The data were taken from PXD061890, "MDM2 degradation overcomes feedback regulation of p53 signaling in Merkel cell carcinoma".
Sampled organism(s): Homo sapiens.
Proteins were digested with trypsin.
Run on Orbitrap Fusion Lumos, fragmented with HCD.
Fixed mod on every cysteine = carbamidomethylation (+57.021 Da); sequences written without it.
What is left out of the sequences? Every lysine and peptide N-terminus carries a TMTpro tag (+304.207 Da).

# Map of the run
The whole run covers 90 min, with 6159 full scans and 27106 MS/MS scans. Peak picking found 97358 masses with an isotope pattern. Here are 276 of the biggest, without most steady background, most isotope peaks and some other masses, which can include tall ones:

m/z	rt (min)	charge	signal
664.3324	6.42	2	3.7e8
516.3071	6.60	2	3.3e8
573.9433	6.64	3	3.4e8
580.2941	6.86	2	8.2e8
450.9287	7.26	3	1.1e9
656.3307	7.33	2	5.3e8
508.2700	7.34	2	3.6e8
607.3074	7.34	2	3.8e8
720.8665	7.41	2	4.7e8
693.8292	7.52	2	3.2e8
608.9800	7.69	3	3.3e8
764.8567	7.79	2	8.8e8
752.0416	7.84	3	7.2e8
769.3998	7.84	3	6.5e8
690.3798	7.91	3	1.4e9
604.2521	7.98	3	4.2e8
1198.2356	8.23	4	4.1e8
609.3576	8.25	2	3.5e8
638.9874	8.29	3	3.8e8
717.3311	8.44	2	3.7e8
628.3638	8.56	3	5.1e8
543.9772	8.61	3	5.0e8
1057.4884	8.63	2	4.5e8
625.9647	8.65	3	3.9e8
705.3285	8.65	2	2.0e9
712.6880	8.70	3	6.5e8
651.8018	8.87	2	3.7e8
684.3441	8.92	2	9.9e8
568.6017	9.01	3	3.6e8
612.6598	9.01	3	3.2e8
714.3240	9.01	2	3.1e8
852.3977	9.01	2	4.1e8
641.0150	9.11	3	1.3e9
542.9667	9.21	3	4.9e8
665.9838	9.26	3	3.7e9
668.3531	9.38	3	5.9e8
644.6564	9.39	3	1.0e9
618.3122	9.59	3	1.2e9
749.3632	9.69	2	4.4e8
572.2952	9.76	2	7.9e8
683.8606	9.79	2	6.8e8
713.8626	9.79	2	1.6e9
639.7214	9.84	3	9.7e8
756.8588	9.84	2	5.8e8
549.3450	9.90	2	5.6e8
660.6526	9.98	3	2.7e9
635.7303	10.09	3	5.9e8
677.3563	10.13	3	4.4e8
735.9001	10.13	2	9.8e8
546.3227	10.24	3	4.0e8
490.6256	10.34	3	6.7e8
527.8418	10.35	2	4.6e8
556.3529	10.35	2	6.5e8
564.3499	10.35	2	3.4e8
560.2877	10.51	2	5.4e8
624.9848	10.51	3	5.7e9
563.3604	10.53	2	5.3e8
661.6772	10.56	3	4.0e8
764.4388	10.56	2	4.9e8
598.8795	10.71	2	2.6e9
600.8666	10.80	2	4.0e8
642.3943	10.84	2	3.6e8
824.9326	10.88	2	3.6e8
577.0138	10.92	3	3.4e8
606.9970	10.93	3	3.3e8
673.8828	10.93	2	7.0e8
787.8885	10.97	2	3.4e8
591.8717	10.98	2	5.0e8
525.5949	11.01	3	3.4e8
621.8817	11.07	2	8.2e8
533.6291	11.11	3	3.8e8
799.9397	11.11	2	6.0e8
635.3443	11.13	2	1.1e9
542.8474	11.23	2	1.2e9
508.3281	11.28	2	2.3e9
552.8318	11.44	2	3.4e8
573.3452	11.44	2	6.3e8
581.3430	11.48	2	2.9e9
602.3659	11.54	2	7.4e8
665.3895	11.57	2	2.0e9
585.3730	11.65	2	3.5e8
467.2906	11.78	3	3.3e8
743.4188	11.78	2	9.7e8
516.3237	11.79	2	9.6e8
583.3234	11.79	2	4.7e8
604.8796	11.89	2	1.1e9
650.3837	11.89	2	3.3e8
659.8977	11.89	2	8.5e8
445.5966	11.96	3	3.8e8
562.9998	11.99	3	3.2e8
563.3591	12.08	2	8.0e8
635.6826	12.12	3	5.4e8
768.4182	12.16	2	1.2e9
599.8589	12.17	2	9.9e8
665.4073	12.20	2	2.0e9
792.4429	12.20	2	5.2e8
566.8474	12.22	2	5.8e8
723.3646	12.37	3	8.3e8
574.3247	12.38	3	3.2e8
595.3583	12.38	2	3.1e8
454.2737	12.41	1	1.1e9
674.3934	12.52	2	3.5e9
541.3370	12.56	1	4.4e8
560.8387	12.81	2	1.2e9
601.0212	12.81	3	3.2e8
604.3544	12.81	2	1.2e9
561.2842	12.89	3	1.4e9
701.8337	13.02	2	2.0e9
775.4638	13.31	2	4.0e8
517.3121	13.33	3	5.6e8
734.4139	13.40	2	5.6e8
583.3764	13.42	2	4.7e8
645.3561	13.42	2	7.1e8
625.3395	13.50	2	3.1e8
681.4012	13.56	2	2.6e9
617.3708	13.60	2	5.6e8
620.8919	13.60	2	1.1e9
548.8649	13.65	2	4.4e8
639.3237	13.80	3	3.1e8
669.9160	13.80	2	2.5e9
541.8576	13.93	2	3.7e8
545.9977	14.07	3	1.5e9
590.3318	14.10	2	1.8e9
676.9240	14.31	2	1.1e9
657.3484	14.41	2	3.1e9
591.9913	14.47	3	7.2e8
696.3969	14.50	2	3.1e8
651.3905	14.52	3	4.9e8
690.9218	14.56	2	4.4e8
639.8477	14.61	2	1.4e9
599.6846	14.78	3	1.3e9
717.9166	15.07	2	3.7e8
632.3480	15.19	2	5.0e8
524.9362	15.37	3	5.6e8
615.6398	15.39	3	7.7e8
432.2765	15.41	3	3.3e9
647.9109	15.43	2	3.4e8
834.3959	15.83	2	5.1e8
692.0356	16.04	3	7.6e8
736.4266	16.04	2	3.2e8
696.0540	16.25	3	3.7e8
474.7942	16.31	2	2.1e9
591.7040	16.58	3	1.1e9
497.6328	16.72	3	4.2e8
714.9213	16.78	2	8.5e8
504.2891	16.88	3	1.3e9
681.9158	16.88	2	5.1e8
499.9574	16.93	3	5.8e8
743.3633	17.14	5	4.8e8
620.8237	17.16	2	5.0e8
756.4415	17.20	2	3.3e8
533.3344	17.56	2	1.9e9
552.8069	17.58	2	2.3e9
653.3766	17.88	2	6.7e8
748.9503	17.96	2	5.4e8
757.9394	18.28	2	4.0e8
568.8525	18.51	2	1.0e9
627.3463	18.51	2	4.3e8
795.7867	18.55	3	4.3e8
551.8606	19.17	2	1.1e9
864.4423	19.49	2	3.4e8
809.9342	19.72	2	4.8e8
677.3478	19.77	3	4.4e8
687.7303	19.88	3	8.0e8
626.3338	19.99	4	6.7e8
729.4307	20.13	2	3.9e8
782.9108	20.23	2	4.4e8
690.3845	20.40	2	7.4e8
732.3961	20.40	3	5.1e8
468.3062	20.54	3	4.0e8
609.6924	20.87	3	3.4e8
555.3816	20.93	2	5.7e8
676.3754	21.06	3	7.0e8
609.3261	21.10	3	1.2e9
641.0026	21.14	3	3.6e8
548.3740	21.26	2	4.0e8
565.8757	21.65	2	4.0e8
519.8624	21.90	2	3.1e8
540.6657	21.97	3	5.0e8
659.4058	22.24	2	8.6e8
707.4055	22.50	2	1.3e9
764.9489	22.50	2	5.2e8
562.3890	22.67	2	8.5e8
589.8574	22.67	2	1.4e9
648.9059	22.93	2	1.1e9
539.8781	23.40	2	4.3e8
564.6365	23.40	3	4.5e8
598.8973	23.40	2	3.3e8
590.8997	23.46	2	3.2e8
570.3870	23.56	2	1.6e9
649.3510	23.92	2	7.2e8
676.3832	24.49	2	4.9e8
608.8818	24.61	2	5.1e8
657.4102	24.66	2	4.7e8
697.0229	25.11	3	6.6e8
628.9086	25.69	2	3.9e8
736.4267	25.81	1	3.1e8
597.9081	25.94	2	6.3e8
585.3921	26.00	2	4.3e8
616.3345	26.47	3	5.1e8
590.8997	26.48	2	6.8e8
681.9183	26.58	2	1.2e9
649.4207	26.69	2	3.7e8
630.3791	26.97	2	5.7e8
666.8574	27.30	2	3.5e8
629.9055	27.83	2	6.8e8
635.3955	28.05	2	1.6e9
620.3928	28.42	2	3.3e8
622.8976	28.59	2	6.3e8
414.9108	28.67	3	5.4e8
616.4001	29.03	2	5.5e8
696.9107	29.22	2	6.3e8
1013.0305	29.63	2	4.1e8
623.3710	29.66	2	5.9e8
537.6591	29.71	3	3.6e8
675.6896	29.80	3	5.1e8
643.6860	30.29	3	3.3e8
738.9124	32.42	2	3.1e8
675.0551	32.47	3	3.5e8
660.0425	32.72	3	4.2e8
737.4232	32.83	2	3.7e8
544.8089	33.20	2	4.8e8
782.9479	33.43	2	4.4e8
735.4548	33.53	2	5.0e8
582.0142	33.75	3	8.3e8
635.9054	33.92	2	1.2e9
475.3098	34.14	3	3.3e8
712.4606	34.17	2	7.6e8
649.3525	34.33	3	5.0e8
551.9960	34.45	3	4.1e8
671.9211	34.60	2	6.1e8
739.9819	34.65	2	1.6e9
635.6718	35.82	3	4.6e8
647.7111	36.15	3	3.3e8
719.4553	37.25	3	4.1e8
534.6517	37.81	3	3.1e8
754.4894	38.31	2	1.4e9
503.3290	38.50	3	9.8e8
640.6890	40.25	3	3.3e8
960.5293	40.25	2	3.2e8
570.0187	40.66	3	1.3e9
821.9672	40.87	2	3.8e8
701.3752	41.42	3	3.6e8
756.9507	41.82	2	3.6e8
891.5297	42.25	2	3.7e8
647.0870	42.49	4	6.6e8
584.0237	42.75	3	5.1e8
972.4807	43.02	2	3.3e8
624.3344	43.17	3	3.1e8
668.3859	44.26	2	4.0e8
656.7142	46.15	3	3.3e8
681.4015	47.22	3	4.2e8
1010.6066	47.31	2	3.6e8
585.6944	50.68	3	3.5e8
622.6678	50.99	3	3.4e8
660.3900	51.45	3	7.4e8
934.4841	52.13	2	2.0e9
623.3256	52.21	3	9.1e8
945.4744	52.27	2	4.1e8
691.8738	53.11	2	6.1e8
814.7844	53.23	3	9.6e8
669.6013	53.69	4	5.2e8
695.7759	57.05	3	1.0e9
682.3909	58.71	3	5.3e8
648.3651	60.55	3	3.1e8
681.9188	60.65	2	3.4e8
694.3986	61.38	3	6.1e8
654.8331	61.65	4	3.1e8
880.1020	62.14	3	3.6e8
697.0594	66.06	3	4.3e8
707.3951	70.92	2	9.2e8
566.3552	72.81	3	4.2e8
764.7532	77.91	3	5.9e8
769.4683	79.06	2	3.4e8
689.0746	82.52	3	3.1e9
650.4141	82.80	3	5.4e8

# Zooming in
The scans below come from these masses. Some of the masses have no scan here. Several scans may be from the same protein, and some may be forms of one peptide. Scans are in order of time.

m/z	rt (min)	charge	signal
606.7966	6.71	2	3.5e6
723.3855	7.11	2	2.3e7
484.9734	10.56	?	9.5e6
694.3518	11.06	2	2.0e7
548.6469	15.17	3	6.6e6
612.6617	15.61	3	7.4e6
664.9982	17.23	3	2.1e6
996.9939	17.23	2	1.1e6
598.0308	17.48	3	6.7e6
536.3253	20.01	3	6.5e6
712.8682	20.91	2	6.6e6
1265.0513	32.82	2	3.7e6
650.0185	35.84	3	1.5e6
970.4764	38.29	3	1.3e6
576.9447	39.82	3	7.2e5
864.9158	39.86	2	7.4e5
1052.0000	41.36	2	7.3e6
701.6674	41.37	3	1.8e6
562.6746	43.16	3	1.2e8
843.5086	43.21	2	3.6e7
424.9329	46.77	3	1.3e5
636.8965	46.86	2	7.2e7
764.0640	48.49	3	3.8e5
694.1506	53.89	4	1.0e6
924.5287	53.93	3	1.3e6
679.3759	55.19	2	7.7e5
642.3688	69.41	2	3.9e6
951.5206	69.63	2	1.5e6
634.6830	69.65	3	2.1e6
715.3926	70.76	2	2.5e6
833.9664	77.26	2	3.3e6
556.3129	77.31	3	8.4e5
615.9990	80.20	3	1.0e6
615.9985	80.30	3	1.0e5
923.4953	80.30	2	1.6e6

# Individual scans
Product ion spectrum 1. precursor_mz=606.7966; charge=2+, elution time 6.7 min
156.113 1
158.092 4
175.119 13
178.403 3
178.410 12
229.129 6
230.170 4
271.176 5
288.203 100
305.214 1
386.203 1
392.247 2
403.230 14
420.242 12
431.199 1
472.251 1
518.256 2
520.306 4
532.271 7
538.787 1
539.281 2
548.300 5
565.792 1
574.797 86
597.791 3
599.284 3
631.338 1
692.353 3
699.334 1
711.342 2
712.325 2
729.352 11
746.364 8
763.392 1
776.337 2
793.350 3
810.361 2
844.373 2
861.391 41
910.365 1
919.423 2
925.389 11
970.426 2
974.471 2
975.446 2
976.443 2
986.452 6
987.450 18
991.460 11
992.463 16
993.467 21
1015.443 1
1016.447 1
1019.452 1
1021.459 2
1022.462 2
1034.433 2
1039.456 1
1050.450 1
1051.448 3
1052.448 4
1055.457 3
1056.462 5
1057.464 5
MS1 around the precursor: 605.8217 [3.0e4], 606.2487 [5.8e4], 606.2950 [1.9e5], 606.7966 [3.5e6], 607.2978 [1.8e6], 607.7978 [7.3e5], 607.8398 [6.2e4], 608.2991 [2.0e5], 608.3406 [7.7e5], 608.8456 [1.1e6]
Possible sequences:
1) DQM[Oxidation]DDLR [near certain]
Annotation: 288.203: y2, 574.797: parent-CH4SO(2+), 861.391: b5-CH4SO, 403.230: y3, 175.119: y1, 420.242: b1, 729.352: y6-CH4SO, 925.389: b5, 746.364: b4-CH4SO, 271.176: y2-NH3, 548.300: b2, 520.306: a2, 158.092: y1-NH3, 597.791: parent-H2O(2+), 793.350: y6, 392.247: a1, 518.256: y4, 974.471: b6-CH4SO, 810.361: b4, 631.338: b3-CH4SO, 305.214: whole tag, 386.203: y3-NH3

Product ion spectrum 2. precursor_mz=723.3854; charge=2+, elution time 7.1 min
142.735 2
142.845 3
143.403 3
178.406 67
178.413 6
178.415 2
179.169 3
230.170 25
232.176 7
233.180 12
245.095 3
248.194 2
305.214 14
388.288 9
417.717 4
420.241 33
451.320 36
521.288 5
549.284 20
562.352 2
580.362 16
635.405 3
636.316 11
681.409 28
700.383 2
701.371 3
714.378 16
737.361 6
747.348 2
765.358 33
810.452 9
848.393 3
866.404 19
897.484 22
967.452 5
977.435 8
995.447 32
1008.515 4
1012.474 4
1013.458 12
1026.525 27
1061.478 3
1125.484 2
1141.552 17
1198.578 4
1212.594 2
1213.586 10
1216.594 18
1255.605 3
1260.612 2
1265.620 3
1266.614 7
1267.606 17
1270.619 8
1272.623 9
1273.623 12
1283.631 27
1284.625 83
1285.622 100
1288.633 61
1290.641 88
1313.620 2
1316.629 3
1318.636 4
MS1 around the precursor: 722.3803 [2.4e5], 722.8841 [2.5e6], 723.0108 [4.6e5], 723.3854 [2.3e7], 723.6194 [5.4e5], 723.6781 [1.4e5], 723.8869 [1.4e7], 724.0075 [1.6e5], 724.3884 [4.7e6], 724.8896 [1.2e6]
Possible sequences:
1) DESETEK [near certain]
Annotation: 451.320: y1, 420.241: b1, 765.358: b4, 995.447: b6, 681.409: y3, 1026.525: y6, 897.484: y5, 549.284: b2, 866.404: b5, 714.378: parent-H2O(2+), 580.362: y2, 305.214: whole tag, 636.316: b3, 810.452: y4, 977.435: b6-H2O, 737.361: a4, 521.288: a2, 967.452: a6, 1008.515: y6-H2O, 848.393: b5-H2O, 747.348: b4-H2O, 562.352: y2-H2O

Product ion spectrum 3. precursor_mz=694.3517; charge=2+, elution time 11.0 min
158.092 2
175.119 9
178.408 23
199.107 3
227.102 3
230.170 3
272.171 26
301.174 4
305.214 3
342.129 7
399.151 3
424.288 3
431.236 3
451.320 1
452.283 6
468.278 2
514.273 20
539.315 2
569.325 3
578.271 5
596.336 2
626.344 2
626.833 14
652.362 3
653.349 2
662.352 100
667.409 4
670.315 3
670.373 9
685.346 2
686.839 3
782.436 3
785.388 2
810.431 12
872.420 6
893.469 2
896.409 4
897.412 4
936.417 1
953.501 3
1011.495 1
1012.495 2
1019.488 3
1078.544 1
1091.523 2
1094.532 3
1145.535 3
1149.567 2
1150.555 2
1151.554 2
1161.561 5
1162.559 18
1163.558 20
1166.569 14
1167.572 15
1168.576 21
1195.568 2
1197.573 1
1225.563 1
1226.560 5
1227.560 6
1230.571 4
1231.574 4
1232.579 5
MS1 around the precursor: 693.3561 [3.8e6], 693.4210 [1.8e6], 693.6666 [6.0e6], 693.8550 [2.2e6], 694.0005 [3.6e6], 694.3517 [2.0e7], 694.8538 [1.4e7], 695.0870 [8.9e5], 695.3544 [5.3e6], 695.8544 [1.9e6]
Possible sequences:
1) FSGVDM[Oxidation]NAAR [very likely]
Annotation: 662.352: parent-CH4SO(2+), 514.273: y5-CH4SO, 810.431: b5, 175.119: y1, 872.420: y9-CH4SO, 452.283: b1, 578.271: y5, 424.288: a1, 782.436: a5, 305.214: whole tag, 431.236: y4, 596.336: b3, 539.315: b2, 685.346: parent-H2O(2+), 785.388: y8-CH4SO, 893.469: b6-CH4SO, 158.092: y1-NH3, 1195.568: b9-H2O, 1078.544: b8-CH4SO, 936.417: y9

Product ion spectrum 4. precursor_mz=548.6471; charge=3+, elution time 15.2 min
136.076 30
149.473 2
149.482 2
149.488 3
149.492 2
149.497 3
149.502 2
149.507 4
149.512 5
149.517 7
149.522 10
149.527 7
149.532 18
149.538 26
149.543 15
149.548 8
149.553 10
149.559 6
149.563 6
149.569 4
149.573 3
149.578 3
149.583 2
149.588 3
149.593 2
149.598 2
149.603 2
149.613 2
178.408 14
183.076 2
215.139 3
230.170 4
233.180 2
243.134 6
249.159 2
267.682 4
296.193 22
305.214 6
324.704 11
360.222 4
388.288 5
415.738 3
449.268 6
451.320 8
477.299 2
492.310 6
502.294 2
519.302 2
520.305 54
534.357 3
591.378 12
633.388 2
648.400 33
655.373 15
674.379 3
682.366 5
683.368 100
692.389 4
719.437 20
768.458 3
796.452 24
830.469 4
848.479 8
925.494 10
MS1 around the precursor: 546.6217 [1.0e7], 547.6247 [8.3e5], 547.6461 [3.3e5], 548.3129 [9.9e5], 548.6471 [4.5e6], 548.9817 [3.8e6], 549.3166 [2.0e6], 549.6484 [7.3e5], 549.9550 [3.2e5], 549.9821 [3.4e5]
Possible sequences:
1) GSAYLEAGGT[Dehydrated]K [very likely]
Annotation: 683.368: b4, 520.305: b3, 648.400: y4, 136.076: immonium Y, 796.452: b5, 296.193: y3(2+), 719.437: y5, 655.373: a4, 591.378: y3, 324.704: y4(2+), 925.494: b6, 848.479: y6, 451.320: y1, 243.134: internal LE, 449.268: b2, 492.310: a3, 305.214: whole tag, 360.222: y5(2+), 267.682: y2(2+), 830.469: y6-H2O, 415.738: y6-H2O(2+), 768.458: a5, 215.139: internal LE-CO, 534.357: y2, 502.294: b3-H2O

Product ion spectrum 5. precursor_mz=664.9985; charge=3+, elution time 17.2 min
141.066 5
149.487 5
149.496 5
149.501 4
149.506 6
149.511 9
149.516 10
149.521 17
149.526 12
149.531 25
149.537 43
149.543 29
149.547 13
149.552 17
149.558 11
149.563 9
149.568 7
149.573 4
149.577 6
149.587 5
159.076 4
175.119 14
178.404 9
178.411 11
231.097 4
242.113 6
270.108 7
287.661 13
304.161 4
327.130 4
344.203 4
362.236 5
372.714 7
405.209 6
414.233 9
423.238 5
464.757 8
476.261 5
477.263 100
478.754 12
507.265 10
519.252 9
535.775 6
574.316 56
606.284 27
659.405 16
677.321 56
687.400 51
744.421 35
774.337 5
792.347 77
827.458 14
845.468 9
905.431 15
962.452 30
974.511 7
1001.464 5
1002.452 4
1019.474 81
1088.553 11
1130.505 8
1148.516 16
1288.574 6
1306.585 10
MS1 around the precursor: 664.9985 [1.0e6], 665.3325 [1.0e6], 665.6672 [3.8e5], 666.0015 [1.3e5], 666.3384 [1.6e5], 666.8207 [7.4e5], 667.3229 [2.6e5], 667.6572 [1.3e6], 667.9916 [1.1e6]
Possible sequences:
1) GDPLGTEGGLDASNTER [near certain]
Annotation: 477.263: b2, 1019.474: y10, 792.347: y7, 574.316: b3, 677.321: y6, 687.400: b4, 744.421: b5, 962.452: y9, 606.284: y5, 1148.516: y11, 659.405: a4, 905.431: y8, 827.458: b6-H2O, 175.119: y1, 1088.553: b9, 1306.585: y13, 519.252: y4, 845.468: b6, 1130.505: y11-H2O, 974.511: b7, 1288.574: y13-H2O, 405.209: y3, 141.066: internal GT-H2O, 1001.464: y10-H2O, 362.236: b1, 774.337: y7-H2O, 231.097: internal TE, 304.161: y2, 159.076: internal GT, 1002.452: y10-NH3

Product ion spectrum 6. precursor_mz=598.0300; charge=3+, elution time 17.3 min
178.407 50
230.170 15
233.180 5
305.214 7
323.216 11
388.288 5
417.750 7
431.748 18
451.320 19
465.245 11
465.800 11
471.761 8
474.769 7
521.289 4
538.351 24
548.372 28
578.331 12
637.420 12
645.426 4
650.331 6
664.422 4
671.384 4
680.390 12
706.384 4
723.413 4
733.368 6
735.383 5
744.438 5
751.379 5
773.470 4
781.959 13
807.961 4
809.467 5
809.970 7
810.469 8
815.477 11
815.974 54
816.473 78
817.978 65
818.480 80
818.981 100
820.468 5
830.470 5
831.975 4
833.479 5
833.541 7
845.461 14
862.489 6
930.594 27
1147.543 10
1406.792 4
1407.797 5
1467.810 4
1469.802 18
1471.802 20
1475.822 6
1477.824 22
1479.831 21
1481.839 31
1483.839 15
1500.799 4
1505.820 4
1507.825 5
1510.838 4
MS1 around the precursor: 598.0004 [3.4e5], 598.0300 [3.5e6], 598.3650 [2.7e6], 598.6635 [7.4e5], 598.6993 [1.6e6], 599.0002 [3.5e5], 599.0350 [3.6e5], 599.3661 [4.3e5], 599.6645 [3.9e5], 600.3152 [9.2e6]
Possible sequences: no confident match

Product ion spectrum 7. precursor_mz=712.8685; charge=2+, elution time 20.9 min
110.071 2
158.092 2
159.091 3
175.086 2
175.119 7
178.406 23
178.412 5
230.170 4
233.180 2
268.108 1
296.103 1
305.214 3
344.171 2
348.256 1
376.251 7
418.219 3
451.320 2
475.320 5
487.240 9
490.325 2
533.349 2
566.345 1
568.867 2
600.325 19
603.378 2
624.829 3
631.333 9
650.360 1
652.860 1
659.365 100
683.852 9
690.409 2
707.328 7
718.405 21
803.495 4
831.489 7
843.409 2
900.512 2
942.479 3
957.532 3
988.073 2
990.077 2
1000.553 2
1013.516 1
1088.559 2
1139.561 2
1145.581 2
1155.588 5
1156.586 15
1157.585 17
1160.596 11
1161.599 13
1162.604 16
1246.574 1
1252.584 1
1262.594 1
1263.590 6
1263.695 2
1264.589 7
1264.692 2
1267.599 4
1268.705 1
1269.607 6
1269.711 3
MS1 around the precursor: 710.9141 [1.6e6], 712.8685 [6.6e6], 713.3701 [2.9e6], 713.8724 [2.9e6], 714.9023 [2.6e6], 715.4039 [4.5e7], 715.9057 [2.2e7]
Possible sequences:
1) AVQDLCGW[Oxidation]R [toss-up]
Annotation: 718.405: b4, 707.328: y5, 175.119: y1, 831.489: b5, 376.251: b1, 475.320: b2, 803.495: a5, 305.214: whole tag, 159.091: immonium W, 603.378: b3, 158.092: y1-NH3, 690.409: a4, 348.256: a1

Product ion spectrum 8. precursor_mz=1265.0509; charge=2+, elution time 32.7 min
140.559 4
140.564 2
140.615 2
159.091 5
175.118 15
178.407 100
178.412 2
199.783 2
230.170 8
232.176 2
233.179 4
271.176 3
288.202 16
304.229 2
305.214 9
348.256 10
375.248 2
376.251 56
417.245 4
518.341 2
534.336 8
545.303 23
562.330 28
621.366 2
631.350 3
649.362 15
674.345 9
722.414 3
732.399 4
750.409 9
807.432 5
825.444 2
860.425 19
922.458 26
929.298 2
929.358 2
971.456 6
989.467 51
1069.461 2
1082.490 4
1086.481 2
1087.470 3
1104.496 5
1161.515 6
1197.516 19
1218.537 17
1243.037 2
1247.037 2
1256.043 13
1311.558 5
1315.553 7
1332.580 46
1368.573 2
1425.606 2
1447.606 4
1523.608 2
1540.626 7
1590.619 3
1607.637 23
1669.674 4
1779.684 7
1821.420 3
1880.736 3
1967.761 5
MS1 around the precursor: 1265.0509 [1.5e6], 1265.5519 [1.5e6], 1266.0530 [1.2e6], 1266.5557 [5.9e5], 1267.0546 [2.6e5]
Possible sequences:
1) AWSTGDCDNGGDEWEQEIR [near certain]
Annotation: 376.251: b1, 989.467: y7, 1332.580: y11, 562.330: b2, 922.458: b6, 1607.637: y13, 545.303: y4, 1197.516: b8, 860.425: y6, 1218.537: y10, 288.202: y2, 175.118: y1, 649.362: b3, 1256.043: parent-H2O(2+), 348.256: a1, 305.214: whole tag, 750.409: b4, 674.345: y5, 534.336: a2, 1779.684: y15, 1540.626: b12, 1315.553: y11-NH3, 971.456: y7-H2O, 1161.515: y9, 1311.558: b9, 1967.761: y17, 1104.496: y8, 807.432: b5, 159.091: immonium W, 1447.606: y12, 417.245: y3, 1082.490: b7, 1669.674: b13, 732.399: b4-H2O, 271.176: y2-NH3, 1880.736: y16, 1590.619: y13-NH3, 1087.470: y8-NH3, 722.414: a4, 631.350: b3-H2O, 621.366: a3, 1086.481: y8-H2O, 1425.606: b11, 1523.608: b12-NH3, 1368.573: b10

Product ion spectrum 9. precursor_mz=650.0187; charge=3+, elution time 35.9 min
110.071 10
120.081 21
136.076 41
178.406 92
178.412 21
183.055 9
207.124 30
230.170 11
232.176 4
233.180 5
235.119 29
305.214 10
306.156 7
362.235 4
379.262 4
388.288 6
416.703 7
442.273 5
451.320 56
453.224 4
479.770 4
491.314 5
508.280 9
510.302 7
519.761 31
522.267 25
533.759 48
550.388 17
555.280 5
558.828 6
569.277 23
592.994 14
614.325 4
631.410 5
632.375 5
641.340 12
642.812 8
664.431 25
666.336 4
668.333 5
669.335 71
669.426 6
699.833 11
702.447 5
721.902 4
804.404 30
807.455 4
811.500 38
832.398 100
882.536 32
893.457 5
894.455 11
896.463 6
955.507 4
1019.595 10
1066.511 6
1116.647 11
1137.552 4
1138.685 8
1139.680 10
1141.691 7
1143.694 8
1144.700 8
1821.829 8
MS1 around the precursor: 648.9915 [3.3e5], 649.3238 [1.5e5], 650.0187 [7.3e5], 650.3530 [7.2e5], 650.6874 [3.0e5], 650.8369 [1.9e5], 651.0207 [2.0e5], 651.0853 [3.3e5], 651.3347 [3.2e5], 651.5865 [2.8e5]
Possible sequences:
1) GCFYPHAFNVK [near certain]
Annotation: 832.398: b4, 669.335: b3, 451.320: y1, 533.759: b6(2+), 136.076: immonium Y, 811.500: y4, 882.536: y5, 207.124: internal PH-CO, 804.404: a4, 235.119: internal PH, 522.267: b2, 664.431: y3, 569.277: b7(2+), 120.081: immonium F, 550.388: y2, 641.340: a3, 699.833: b9(2+), 1116.647: y7, 1019.595: y6, 305.214: whole tag, 110.071: immonium H, 642.812: b8(2+), 306.156: internal PHA, 510.302: y6(2+), 558.828: y7(2+), 1066.511: b6, 1137.552: b7, 666.336: internal PHAFNV, 362.235: b1, 453.224: internal PHAF

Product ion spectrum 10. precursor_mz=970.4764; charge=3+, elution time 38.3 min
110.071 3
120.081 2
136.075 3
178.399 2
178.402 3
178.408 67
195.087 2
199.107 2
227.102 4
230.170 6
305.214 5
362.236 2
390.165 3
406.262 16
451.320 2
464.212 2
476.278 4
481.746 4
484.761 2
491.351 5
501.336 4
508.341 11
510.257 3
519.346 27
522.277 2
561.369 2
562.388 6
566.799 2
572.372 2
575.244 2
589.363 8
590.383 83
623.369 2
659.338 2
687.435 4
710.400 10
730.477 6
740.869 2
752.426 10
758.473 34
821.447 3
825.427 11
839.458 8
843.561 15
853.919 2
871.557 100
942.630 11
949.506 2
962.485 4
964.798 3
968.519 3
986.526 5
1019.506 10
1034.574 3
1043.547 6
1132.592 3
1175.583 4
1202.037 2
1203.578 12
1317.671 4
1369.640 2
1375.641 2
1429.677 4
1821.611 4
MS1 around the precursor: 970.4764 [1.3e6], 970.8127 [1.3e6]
Possible sequences:
1) GNLYSFGCPEYGQLGHN[Deamidated]SDGK [near certain]
Annotation: 1203.578: b8, 825.427: y5, 508.341: y2, 710.400: y4, 752.426: b4, 1019.506: y7, 589.363: b3, 839.458: b5, 1043.547: b7, 986.526: b6, 305.214: whole tag, 1175.583: a8, 476.278: b2, 481.746: y6(2+), 1317.671: y10, 962.485: y6, 1429.677: b10, 1132.592: y8, 510.257: y7(2+), 964.798: parent-NH3(3+), 968.519: b6-H2O, 821.447: b5-H2O, 390.165: internal PEY, 110.071: immonium H, 136.075: immonium Y, 566.799: y8(2+), 740.869: y11(2+), 561.369: a3, 120.081: immonium F, 623.369: y3, 659.338: y10(2+), 853.919: y13(2+), 451.320: y1, 575.244: internal PEYGQ, 362.236: b1

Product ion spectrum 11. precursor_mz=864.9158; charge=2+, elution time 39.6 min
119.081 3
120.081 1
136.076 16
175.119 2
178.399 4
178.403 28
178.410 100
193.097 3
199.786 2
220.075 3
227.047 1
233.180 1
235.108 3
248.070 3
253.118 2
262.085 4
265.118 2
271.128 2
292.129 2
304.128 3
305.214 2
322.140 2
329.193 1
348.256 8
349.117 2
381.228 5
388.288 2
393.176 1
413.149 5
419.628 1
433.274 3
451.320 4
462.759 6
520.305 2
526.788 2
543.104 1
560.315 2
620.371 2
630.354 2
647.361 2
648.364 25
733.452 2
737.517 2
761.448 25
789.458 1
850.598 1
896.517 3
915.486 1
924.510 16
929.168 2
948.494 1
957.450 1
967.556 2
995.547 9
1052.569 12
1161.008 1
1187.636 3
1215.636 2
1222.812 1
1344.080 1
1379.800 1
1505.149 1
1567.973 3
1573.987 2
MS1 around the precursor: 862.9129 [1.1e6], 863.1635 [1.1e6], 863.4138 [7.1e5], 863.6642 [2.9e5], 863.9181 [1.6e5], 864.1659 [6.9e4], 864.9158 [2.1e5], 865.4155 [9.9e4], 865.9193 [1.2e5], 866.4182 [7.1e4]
Possible sequences:
1) GASQIYAGYTCSF [near certain]
Annotation: 648.364: b4, 761.448: b5, 924.510: b6, 136.076: immonium Y, 1052.569: b8, 995.547: b7, 413.149: y3, 1187.636: a9, 235.108: y2-H2O, 896.517: a6, 304.128: internal GYT-H2O, 433.274: b2, 1215.636: b9, 520.305: b3, 292.129: internal YAG, 733.452: a5, 305.214: whole tag, 630.354: b4-H2O, 253.118: y2, 967.556: a7, 322.140: internal GYT, 620.371: a4, 349.117: internal TCS, 393.176: internal AGYT, 120.081: immonium F

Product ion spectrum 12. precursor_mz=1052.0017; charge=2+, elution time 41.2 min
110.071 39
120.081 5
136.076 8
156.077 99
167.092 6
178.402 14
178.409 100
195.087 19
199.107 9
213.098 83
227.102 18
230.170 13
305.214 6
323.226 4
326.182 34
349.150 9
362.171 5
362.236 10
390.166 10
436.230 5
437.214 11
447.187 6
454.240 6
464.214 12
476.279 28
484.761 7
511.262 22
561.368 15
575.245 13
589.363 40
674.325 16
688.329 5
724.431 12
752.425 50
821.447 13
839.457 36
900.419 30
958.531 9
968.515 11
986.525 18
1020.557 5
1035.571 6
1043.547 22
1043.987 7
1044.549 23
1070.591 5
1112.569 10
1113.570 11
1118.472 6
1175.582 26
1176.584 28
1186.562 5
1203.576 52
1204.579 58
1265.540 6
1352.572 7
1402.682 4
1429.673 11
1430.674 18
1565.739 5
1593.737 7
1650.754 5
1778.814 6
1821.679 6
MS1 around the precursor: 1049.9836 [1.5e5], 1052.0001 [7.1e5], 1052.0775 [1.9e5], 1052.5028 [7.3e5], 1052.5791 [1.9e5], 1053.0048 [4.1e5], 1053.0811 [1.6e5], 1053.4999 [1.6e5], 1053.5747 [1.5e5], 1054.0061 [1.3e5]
Compared with scan 10, this peptide measures about 806.42 Da lighter. Recurring here: scan 10's b2, b3, b4, b5, b6, b7, b8 and b10. Moved by the same mass: scan 10's y8 to 326.182 (y3 here), y10 to 511.262 (y5 here).
Possible sequences:
1) GNLYSFGCPEYGQLGH [near certain]
Annotation: 156.077: y1, 213.098: y2, 1204.579: b8+i, 1203.576: b8, 752.425: b4, 589.363: b3, 110.071: immonium H, 839.457: b5, 326.182: y3, 900.419: y8, 1176.584: a8+i, 476.279: b2, 1175.582: a8, 1044.549: b7+i, 511.262: y5, 1043.547: b7, 195.087: y2-H2O, 1430.674: b10+i, 986.525: b6, 227.102: internal PE, 674.325: y6, 561.368: a3, 575.245: internal PEYGQ, 821.447: b5-H2O, 724.431: a4, 1429.673: b10, 437.214: y4-NH3, 968.515: b6-H2O, 362.236: b1, 390.166: internal PEY, 958.531: a6, 349.150: internal YGQ, 199.107: internal PE-CO, 136.076: immonium Y, 447.187: internal PEYG, 305.214: whole tag, 454.240: y4, 688.329: internal PEYGQL, 120.081: immonium F, 436.230: y4-H2O

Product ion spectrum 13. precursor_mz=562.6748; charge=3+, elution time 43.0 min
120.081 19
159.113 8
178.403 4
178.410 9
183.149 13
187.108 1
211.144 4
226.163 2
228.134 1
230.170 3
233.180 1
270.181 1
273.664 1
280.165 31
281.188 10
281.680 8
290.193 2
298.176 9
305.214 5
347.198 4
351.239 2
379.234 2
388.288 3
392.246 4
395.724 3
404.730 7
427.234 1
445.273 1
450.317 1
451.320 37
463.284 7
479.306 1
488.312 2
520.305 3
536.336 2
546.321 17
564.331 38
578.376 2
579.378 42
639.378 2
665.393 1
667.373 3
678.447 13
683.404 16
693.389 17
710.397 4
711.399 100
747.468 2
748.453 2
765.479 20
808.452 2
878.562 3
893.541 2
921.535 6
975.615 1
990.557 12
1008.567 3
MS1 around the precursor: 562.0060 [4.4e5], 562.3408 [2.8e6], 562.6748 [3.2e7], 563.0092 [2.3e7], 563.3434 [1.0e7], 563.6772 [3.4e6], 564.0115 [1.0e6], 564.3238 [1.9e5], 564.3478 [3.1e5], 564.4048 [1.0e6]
Possible sequences:
1) LLYAGADVQK [near certain]
Annotation: 579.378: y2, 451.320: y1, 765.479: b4, 678.447: y3, 990.557: b7-H2O, 281.680: y2-NH3(2+), 921.535: y6, 305.214: whole tag, 1008.567: b7, 893.541: b6, 290.193: y2(2+), 747.468: b4-H2O, 226.163: y1(2+)

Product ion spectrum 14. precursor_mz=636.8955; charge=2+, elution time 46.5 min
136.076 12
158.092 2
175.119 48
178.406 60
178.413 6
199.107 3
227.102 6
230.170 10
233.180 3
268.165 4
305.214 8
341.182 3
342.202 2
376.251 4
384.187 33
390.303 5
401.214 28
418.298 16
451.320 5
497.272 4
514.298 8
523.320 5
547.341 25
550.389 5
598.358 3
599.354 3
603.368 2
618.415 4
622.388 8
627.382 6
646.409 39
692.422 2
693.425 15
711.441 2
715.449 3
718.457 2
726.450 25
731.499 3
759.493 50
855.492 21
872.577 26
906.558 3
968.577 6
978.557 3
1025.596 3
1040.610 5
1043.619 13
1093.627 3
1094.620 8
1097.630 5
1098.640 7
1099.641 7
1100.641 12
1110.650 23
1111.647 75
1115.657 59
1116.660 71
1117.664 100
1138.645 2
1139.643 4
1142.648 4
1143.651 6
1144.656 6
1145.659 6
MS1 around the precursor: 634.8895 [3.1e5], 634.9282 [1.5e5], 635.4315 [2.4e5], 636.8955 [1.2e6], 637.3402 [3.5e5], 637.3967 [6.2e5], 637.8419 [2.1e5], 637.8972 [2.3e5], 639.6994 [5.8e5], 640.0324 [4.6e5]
Possible sequences:
1) LEVIIPER [near certain]
Annotation: 759.493: b4, 175.119: y1, 646.409: b3, 384.187: y3-NH3, 401.214: y3, 872.577: b5, 547.341: b2, 726.450: y6, 855.492: y7, 418.298: b1, 514.298: y4, 305.214: whole tag, 627.382: y5, 390.303: a1, 618.415: a3, 497.272: y4-NH3, 731.499: a4, 158.092: y1-NH3, 342.202: internal EVI

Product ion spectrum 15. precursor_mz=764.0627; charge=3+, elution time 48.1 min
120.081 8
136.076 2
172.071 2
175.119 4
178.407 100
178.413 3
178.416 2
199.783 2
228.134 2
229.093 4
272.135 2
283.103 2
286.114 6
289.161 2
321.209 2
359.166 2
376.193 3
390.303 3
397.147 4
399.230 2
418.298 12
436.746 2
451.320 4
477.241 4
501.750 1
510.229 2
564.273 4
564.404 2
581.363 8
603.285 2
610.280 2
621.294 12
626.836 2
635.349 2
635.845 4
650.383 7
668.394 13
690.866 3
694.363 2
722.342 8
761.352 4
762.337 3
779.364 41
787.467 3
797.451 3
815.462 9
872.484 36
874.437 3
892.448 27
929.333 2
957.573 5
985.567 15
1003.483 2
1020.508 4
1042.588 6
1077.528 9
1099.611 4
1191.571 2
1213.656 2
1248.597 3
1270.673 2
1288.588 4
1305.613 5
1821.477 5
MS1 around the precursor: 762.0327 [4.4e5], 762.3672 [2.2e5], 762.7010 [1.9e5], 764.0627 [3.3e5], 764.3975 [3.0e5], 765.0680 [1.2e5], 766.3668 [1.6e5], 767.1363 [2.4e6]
Possible sequences:
1) IYSFGLGGNGQLGTGSTSNR [near certain]
Annotation: 779.364: y8, 872.484: b5, 892.448: y9, 985.567: b6, 668.394: b3, 621.294: y6, 418.298: b1, 1077.528: y11, 815.462: b4, 581.363: b2, 722.342: y7, 120.081: immonium F, 650.383: b3-H2O, 286.114: internal GGNG, 1042.588: b7, 957.573: a6, 1305.613: y14, 477.241: y4, 1288.588: y14-NH3, 761.352: y8-H2O, 1020.508: y10, 175.119: y1, 564.273: y5, 229.093: internal GGN, 1099.611: b8, 787.467: a4, 376.193: y3, 797.451: b4-H2O, 390.303: a1, 1248.597: y13, 874.437: y9-H2O, 762.337: y8-NH3, 1213.656: b9, 1003.483: y10-NH3, 1191.571: y12, 172.071: internal GN, 289.161: y2, 136.076: immonium Y, 272.135: y2-NH3, 1270.673: b10, 603.285: y6-H2O, 228.134: internal GLG, 359.166: y3-NH3, 501.750: y10-H2O(2+)

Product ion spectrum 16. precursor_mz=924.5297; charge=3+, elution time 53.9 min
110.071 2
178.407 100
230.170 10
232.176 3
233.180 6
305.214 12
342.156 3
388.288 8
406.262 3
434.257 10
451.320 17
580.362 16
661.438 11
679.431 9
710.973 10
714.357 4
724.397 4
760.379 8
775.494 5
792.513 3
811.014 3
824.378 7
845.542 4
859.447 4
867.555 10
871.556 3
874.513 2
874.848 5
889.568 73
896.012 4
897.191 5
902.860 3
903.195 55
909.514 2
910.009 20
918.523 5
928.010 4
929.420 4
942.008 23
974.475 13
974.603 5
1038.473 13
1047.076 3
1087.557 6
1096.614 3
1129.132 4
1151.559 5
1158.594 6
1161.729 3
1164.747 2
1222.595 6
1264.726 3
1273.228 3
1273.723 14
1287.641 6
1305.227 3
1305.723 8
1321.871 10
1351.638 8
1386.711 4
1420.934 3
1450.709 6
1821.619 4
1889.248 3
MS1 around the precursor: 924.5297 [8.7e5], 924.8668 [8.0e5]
Possible sequences:
1) EM[Oxidation]QDVDLAEVKPLVEK [near certain]
Annotation: 889.568: y5, 903.195: parent-CH4SO(3+), 942.008: b11(2+), 451.320: y1, 580.362: y2, 1038.473: b6, 974.475: b6-CH4SO, 305.214: whole tag, 661.438: y6(2+), 867.555: y10(2+), 710.973: y7(2+), 1321.871: y6, 434.257: b1, 679.431: y3, 760.379: b4-CH4SO, 1351.638: b9, 824.378: b4, 1087.557: b7-CH4SO, 1158.594: b8-CH4SO, 1287.641: b9-CH4SO, 1450.709: b10, 1222.595: b8, 974.603: y12(2+), 1151.559: b7, 918.523: parent-H2O(3+), 775.494: y8(2+), 1386.711: b10-CH4SO, 859.447: b5-CH4SO, 811.014: y9(2+), 406.262: a1, 1096.614: b14(2+), 792.513: y4, 1420.934: y7, 1047.076: b13(2+), 871.556: y5-H2O

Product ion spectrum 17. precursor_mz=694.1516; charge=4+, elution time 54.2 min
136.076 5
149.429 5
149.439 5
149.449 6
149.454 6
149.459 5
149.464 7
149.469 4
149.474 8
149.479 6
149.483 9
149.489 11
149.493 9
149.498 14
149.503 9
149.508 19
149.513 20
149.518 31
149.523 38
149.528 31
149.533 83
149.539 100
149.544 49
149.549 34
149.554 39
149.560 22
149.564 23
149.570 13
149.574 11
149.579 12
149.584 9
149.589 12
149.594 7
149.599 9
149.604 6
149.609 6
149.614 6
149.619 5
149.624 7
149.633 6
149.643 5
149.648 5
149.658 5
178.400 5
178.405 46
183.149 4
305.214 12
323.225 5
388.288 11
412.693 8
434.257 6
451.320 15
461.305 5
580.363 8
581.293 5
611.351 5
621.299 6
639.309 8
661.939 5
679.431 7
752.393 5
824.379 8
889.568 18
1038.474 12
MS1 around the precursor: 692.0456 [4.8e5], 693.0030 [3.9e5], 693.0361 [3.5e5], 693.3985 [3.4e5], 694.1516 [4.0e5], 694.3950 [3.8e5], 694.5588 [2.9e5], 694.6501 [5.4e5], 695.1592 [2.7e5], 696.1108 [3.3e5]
Possible sequences:
1) EM[Oxidation]QDVDLAEVKPLVEK picked at isotope +2 [very likely]
Annotation: 889.568: y5, 451.320: y1, 305.214: whole tag, 1038.474: b6, 580.363: y2, 824.379: b4, 679.431: y3, 434.257: b1, 581.293: b2

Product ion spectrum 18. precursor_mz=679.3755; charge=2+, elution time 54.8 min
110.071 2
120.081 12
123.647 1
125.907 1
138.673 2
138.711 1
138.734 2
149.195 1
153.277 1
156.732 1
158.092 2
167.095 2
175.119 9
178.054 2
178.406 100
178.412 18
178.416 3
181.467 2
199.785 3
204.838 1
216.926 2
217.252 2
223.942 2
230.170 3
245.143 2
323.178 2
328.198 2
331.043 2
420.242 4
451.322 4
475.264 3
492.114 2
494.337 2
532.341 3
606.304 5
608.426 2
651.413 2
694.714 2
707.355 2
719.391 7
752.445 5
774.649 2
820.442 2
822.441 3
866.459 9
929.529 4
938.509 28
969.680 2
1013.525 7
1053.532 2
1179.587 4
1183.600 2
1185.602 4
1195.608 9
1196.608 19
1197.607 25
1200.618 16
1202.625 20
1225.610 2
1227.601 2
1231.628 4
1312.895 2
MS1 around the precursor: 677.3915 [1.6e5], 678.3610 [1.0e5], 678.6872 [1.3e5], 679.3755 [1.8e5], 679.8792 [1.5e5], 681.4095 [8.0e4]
Possible sequences:
1) DGEIFFLGR [near certain]
Annotation: 938.509: y8, 120.081: immonium F, 866.459: b5, 175.119: y1, 719.391: b4, 1013.525: b6, 752.445: y6, 606.304: b3, 420.242: b1, 475.264: y4-NH3, 158.092: y1-NH3, 328.198: y3-NH3

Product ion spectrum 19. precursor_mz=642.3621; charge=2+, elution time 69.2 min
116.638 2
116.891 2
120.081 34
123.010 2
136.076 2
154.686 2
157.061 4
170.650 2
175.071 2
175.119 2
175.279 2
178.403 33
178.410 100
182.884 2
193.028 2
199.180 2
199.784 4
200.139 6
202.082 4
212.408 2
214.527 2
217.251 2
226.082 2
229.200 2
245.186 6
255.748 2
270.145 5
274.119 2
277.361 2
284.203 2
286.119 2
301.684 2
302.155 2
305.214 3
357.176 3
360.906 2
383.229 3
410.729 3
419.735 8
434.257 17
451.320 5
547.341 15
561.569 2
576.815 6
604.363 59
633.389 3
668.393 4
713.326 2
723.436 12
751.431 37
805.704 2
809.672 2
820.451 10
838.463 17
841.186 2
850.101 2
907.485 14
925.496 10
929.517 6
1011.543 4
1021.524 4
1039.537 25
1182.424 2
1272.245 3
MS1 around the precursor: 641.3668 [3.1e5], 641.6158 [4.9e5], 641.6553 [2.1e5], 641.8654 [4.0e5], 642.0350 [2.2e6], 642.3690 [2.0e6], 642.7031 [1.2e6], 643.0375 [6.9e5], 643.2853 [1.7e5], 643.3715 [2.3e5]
Possible sequences:
1) ELGFSSNLL [near certain]
Annotation: 604.363: b3, 751.431: b4, 120.081: immonium F, 1039.537: b7, 434.257: b1, 838.463: b5, 547.341: b2, 907.485: b6-H2O, 723.436: a4, 820.451: b5-H2O, 925.496: b6, 245.186: y2, 1011.543: a7, 1021.524: b7-H2O, 202.082: internal SN, 157.061: internal SS-H2O, 305.214: whole tag, 175.071: internal SS

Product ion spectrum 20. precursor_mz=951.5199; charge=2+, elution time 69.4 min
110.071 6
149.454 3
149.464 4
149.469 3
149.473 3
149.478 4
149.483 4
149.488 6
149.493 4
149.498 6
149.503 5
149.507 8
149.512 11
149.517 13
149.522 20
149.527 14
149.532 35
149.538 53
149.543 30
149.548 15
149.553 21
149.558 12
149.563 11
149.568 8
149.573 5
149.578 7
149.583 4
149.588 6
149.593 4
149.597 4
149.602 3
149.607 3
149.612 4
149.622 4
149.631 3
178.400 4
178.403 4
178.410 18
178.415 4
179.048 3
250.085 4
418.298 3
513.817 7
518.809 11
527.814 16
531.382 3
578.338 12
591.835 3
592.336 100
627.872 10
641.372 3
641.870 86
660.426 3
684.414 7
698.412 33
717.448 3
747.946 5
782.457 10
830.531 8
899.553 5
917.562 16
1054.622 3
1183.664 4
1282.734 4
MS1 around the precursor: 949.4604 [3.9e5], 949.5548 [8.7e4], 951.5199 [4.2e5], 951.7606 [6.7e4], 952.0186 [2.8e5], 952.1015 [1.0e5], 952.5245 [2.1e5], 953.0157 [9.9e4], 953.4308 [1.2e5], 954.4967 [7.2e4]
Possible sequences:
1) LIEGLSHEVIVSAAC [near certain]
Annotation: 592.336: b8(2+), 641.870: b9(2+), 698.412: b10(2+), 527.814: b7(2+), 917.562: b6, 518.809: b7-H2O(2+), 782.457: b12-H2O(2+), 830.531: b5, 110.071: immonium H, 747.946: b11(2+), 899.553: b6-H2O, 1183.664: b8, 250.085: y2, 1282.734: b9, 179.048: y1, 717.448: b4, 660.426: b3, 531.382: b2, 418.298: b1, 1054.622: b7

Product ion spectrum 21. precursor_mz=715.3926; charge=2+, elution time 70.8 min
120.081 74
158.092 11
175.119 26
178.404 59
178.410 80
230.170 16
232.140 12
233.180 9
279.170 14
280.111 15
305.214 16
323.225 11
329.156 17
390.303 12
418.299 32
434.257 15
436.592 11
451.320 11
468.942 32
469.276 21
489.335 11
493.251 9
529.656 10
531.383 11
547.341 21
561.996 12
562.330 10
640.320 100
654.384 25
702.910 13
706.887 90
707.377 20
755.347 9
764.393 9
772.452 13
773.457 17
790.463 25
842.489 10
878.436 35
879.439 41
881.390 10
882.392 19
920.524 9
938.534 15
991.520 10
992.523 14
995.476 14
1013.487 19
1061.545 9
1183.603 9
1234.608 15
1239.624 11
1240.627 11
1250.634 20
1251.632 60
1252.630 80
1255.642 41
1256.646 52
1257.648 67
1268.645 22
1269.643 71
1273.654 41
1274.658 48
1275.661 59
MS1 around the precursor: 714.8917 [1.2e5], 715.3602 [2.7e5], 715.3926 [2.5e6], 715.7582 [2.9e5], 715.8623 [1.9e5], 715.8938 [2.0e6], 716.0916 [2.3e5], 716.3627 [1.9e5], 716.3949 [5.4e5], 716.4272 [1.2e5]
Possible sequences:
1) LLQDYFNGR [near certain]
Annotation: 120.081: immonium F, 418.299: b1, 175.119: y1, 329.156: y3-NH3, 305.214: whole tag, 390.303: a1, 232.140: y2, 531.383: b2, 158.092: y1-NH3, 881.390: y7-H2O, 493.251: y4

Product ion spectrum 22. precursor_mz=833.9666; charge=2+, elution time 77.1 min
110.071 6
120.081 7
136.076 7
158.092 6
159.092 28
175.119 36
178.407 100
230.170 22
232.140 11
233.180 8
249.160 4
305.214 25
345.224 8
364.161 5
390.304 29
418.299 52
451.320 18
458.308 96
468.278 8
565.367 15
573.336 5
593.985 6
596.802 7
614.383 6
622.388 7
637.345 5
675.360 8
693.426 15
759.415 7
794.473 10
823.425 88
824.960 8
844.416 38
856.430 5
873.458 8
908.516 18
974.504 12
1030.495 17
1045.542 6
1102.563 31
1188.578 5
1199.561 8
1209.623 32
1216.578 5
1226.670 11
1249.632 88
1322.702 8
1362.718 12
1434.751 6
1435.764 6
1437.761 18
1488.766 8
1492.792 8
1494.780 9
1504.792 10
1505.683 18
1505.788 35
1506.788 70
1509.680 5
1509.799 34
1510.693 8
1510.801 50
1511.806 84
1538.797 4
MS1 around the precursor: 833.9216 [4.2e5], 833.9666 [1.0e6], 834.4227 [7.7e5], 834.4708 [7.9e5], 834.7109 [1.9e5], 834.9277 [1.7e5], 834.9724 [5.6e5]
Possible sequences:
1) IFGATNWDLIGR [near certain]
Annotation: 458.308: y4, 1249.632: y11, 418.299: b1, 175.119: y1, 1209.623: b8, 1102.563: y10, 390.304: a1, 159.092: immonium W, 305.214: whole tag, 908.516: b6, 693.426: b4, 565.367: b2, 974.504: y8, 232.140: y2, 794.473: b5, 1322.702: b9, 873.458: y7, 345.224: y3, 824.960: parent-H2O(2+), 622.388: b3, 120.081: immonium F, 759.415: y6, 1045.542: y9, 158.092: y1-NH3, 573.336: y5, 856.430: y7-NH3

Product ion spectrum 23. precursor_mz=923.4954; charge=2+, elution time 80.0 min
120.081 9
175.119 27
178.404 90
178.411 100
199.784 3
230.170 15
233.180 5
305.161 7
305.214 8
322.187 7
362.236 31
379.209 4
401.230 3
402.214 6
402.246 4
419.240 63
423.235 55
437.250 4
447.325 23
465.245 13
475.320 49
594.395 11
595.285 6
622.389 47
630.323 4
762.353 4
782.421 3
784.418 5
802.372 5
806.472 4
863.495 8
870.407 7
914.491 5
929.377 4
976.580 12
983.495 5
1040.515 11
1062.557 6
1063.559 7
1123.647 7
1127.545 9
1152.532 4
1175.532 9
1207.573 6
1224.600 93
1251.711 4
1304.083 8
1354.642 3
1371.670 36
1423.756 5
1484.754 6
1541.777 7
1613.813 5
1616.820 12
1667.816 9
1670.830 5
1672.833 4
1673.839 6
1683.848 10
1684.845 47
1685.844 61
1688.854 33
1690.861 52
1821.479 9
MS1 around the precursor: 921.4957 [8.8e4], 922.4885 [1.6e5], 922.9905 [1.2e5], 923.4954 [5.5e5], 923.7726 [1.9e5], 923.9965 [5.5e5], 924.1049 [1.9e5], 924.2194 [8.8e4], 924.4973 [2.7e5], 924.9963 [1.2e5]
Possible sequences:
1) GIFPSGLFQGDTFR [near certain]
Annotation: 1224.600: y11, 423.235: y3, 475.320: b2, 622.389: b3, 1371.670: y12, 362.236: b1, 175.119: y1, 447.325: a2, 976.580: b7, 1040.515: y9, 594.395: a3, 120.081: immonium F, 1127.545: y10, 863.495: b6, 305.214: whole tag, 1123.647: b8, 305.161: y2-NH3, 870.407: y7, 322.187: y2, 1484.754: y13, 1207.573: y11-NH3, 595.285: y5, 914.491: parent-H2O(2+), 983.495: y8, 1423.756: b11, 630.323: internal PSGLFQ, 806.472: b5, 1251.711: b9, 1354.642: y12-NH3

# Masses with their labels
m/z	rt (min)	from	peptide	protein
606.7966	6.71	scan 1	DQM[Oxidation]DDLR	UBE2T
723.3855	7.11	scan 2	DESETEK	RCC2
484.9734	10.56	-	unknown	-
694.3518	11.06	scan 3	FSGVDM[Oxidation]NAAR	HERC4
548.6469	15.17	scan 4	GSAYLEAGGT[Dehydrated]K	EXOSC6
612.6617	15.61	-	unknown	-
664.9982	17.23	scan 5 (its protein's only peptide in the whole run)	GDPLGTEGGLDASNTER	PTPRJ (rests on one peptide)
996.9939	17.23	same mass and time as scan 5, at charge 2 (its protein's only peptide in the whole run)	GDPLGTEGGLDASNTER	PTPRJ (rests on one peptide)
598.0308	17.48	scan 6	unknown	-
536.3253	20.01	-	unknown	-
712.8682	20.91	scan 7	AVQDLCGW[Oxidation]R (uncertain)	RCC2, if the peptide is right
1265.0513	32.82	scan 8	AWSTGDCDNGGDEWEQEIR	CPPED1
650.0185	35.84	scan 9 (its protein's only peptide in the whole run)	GCFYPHAFNVK	CLP1 (rests on one peptide)
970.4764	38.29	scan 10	GNLYSFGCPEYGQLGHN[Deamidated]SDGK	RCC2
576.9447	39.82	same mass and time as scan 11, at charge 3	GASQIYAGYTCSF	RCC2
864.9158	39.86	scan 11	GASQIYAGYTCSF	RCC2
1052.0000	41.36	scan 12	GNLYSFGCPEYGQLGH	RCC2
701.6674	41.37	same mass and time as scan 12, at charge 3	GNLYSFGCPEYGQLGH	RCC2
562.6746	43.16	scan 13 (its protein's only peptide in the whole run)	LLYAGADVQK	ASB5 (rests on one peptide)
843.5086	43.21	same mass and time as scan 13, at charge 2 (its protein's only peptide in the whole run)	LLYAGADVQK	ASB5 (rests on one peptide)
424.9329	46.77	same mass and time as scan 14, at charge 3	LEVIIPER	UBE2T
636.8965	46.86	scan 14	LEVIIPER	UBE2T
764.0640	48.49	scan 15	IYSFGLGGNGQLGTGSTSNR	HERC4
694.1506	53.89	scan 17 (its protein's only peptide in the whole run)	EM[Oxidation]QDVDLAEVKPLVEK picked at isotope +2	NDRG1 (rests on one peptide)
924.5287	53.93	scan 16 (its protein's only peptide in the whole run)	EM[Oxidation]QDVDLAEVKPLVEK	NDRG1 (rests on one peptide)
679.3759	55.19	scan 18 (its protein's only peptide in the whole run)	DGEIFFLGR	AASDH (rests on one peptide)
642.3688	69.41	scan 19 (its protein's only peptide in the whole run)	ELGFSSNLL	SELENOF (rests on one peptide)
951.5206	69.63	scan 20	LIEGLSHEVIVSAAC	RCC2
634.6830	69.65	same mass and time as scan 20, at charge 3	LIEGLSHEVIVSAAC	RCC2
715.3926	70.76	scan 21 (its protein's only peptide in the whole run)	LLQDYFNGR	HSPA1L (rests on one peptide)
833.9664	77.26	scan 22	IFGATNWDLIGR	RCC2
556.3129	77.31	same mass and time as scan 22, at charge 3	IFGATNWDLIGR	RCC2
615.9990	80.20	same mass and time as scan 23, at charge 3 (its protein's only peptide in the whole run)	GIFPSGLFQGDTFR	CBL (rests on one peptide)
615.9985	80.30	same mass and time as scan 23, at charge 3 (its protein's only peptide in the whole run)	GIFPSGLFQGDTFR	CBL (rests on one peptide)
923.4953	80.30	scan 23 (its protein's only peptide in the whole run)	GIFPSGLFQGDTFR	CBL (rests on one peptide)

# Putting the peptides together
- Scans 1 and 14: 2 peptides of Ubiquitin-conjugating enzyme E2 T (UBE2T, Q9NPD8). These scans cover residues 29-35 and 53-60 of its 197 residues.
- Scans 2, 10, 11, 12, 20 and 22: 6 peptides of Protein RCC2 (RCC2, Q9P258). These scans cover residues 108-119, 195-209, 273-293, 385-397 and 502-508 of its 522 residues. Scan 7 may belong here too.
- Scans 3 and 15: 2 peptides of Probable E3 ubiquitin-protein ligase HERC4 (HERC4, Q5GLZ8). These scans cover residues 316-335 and 455-464 of its 1057 residues.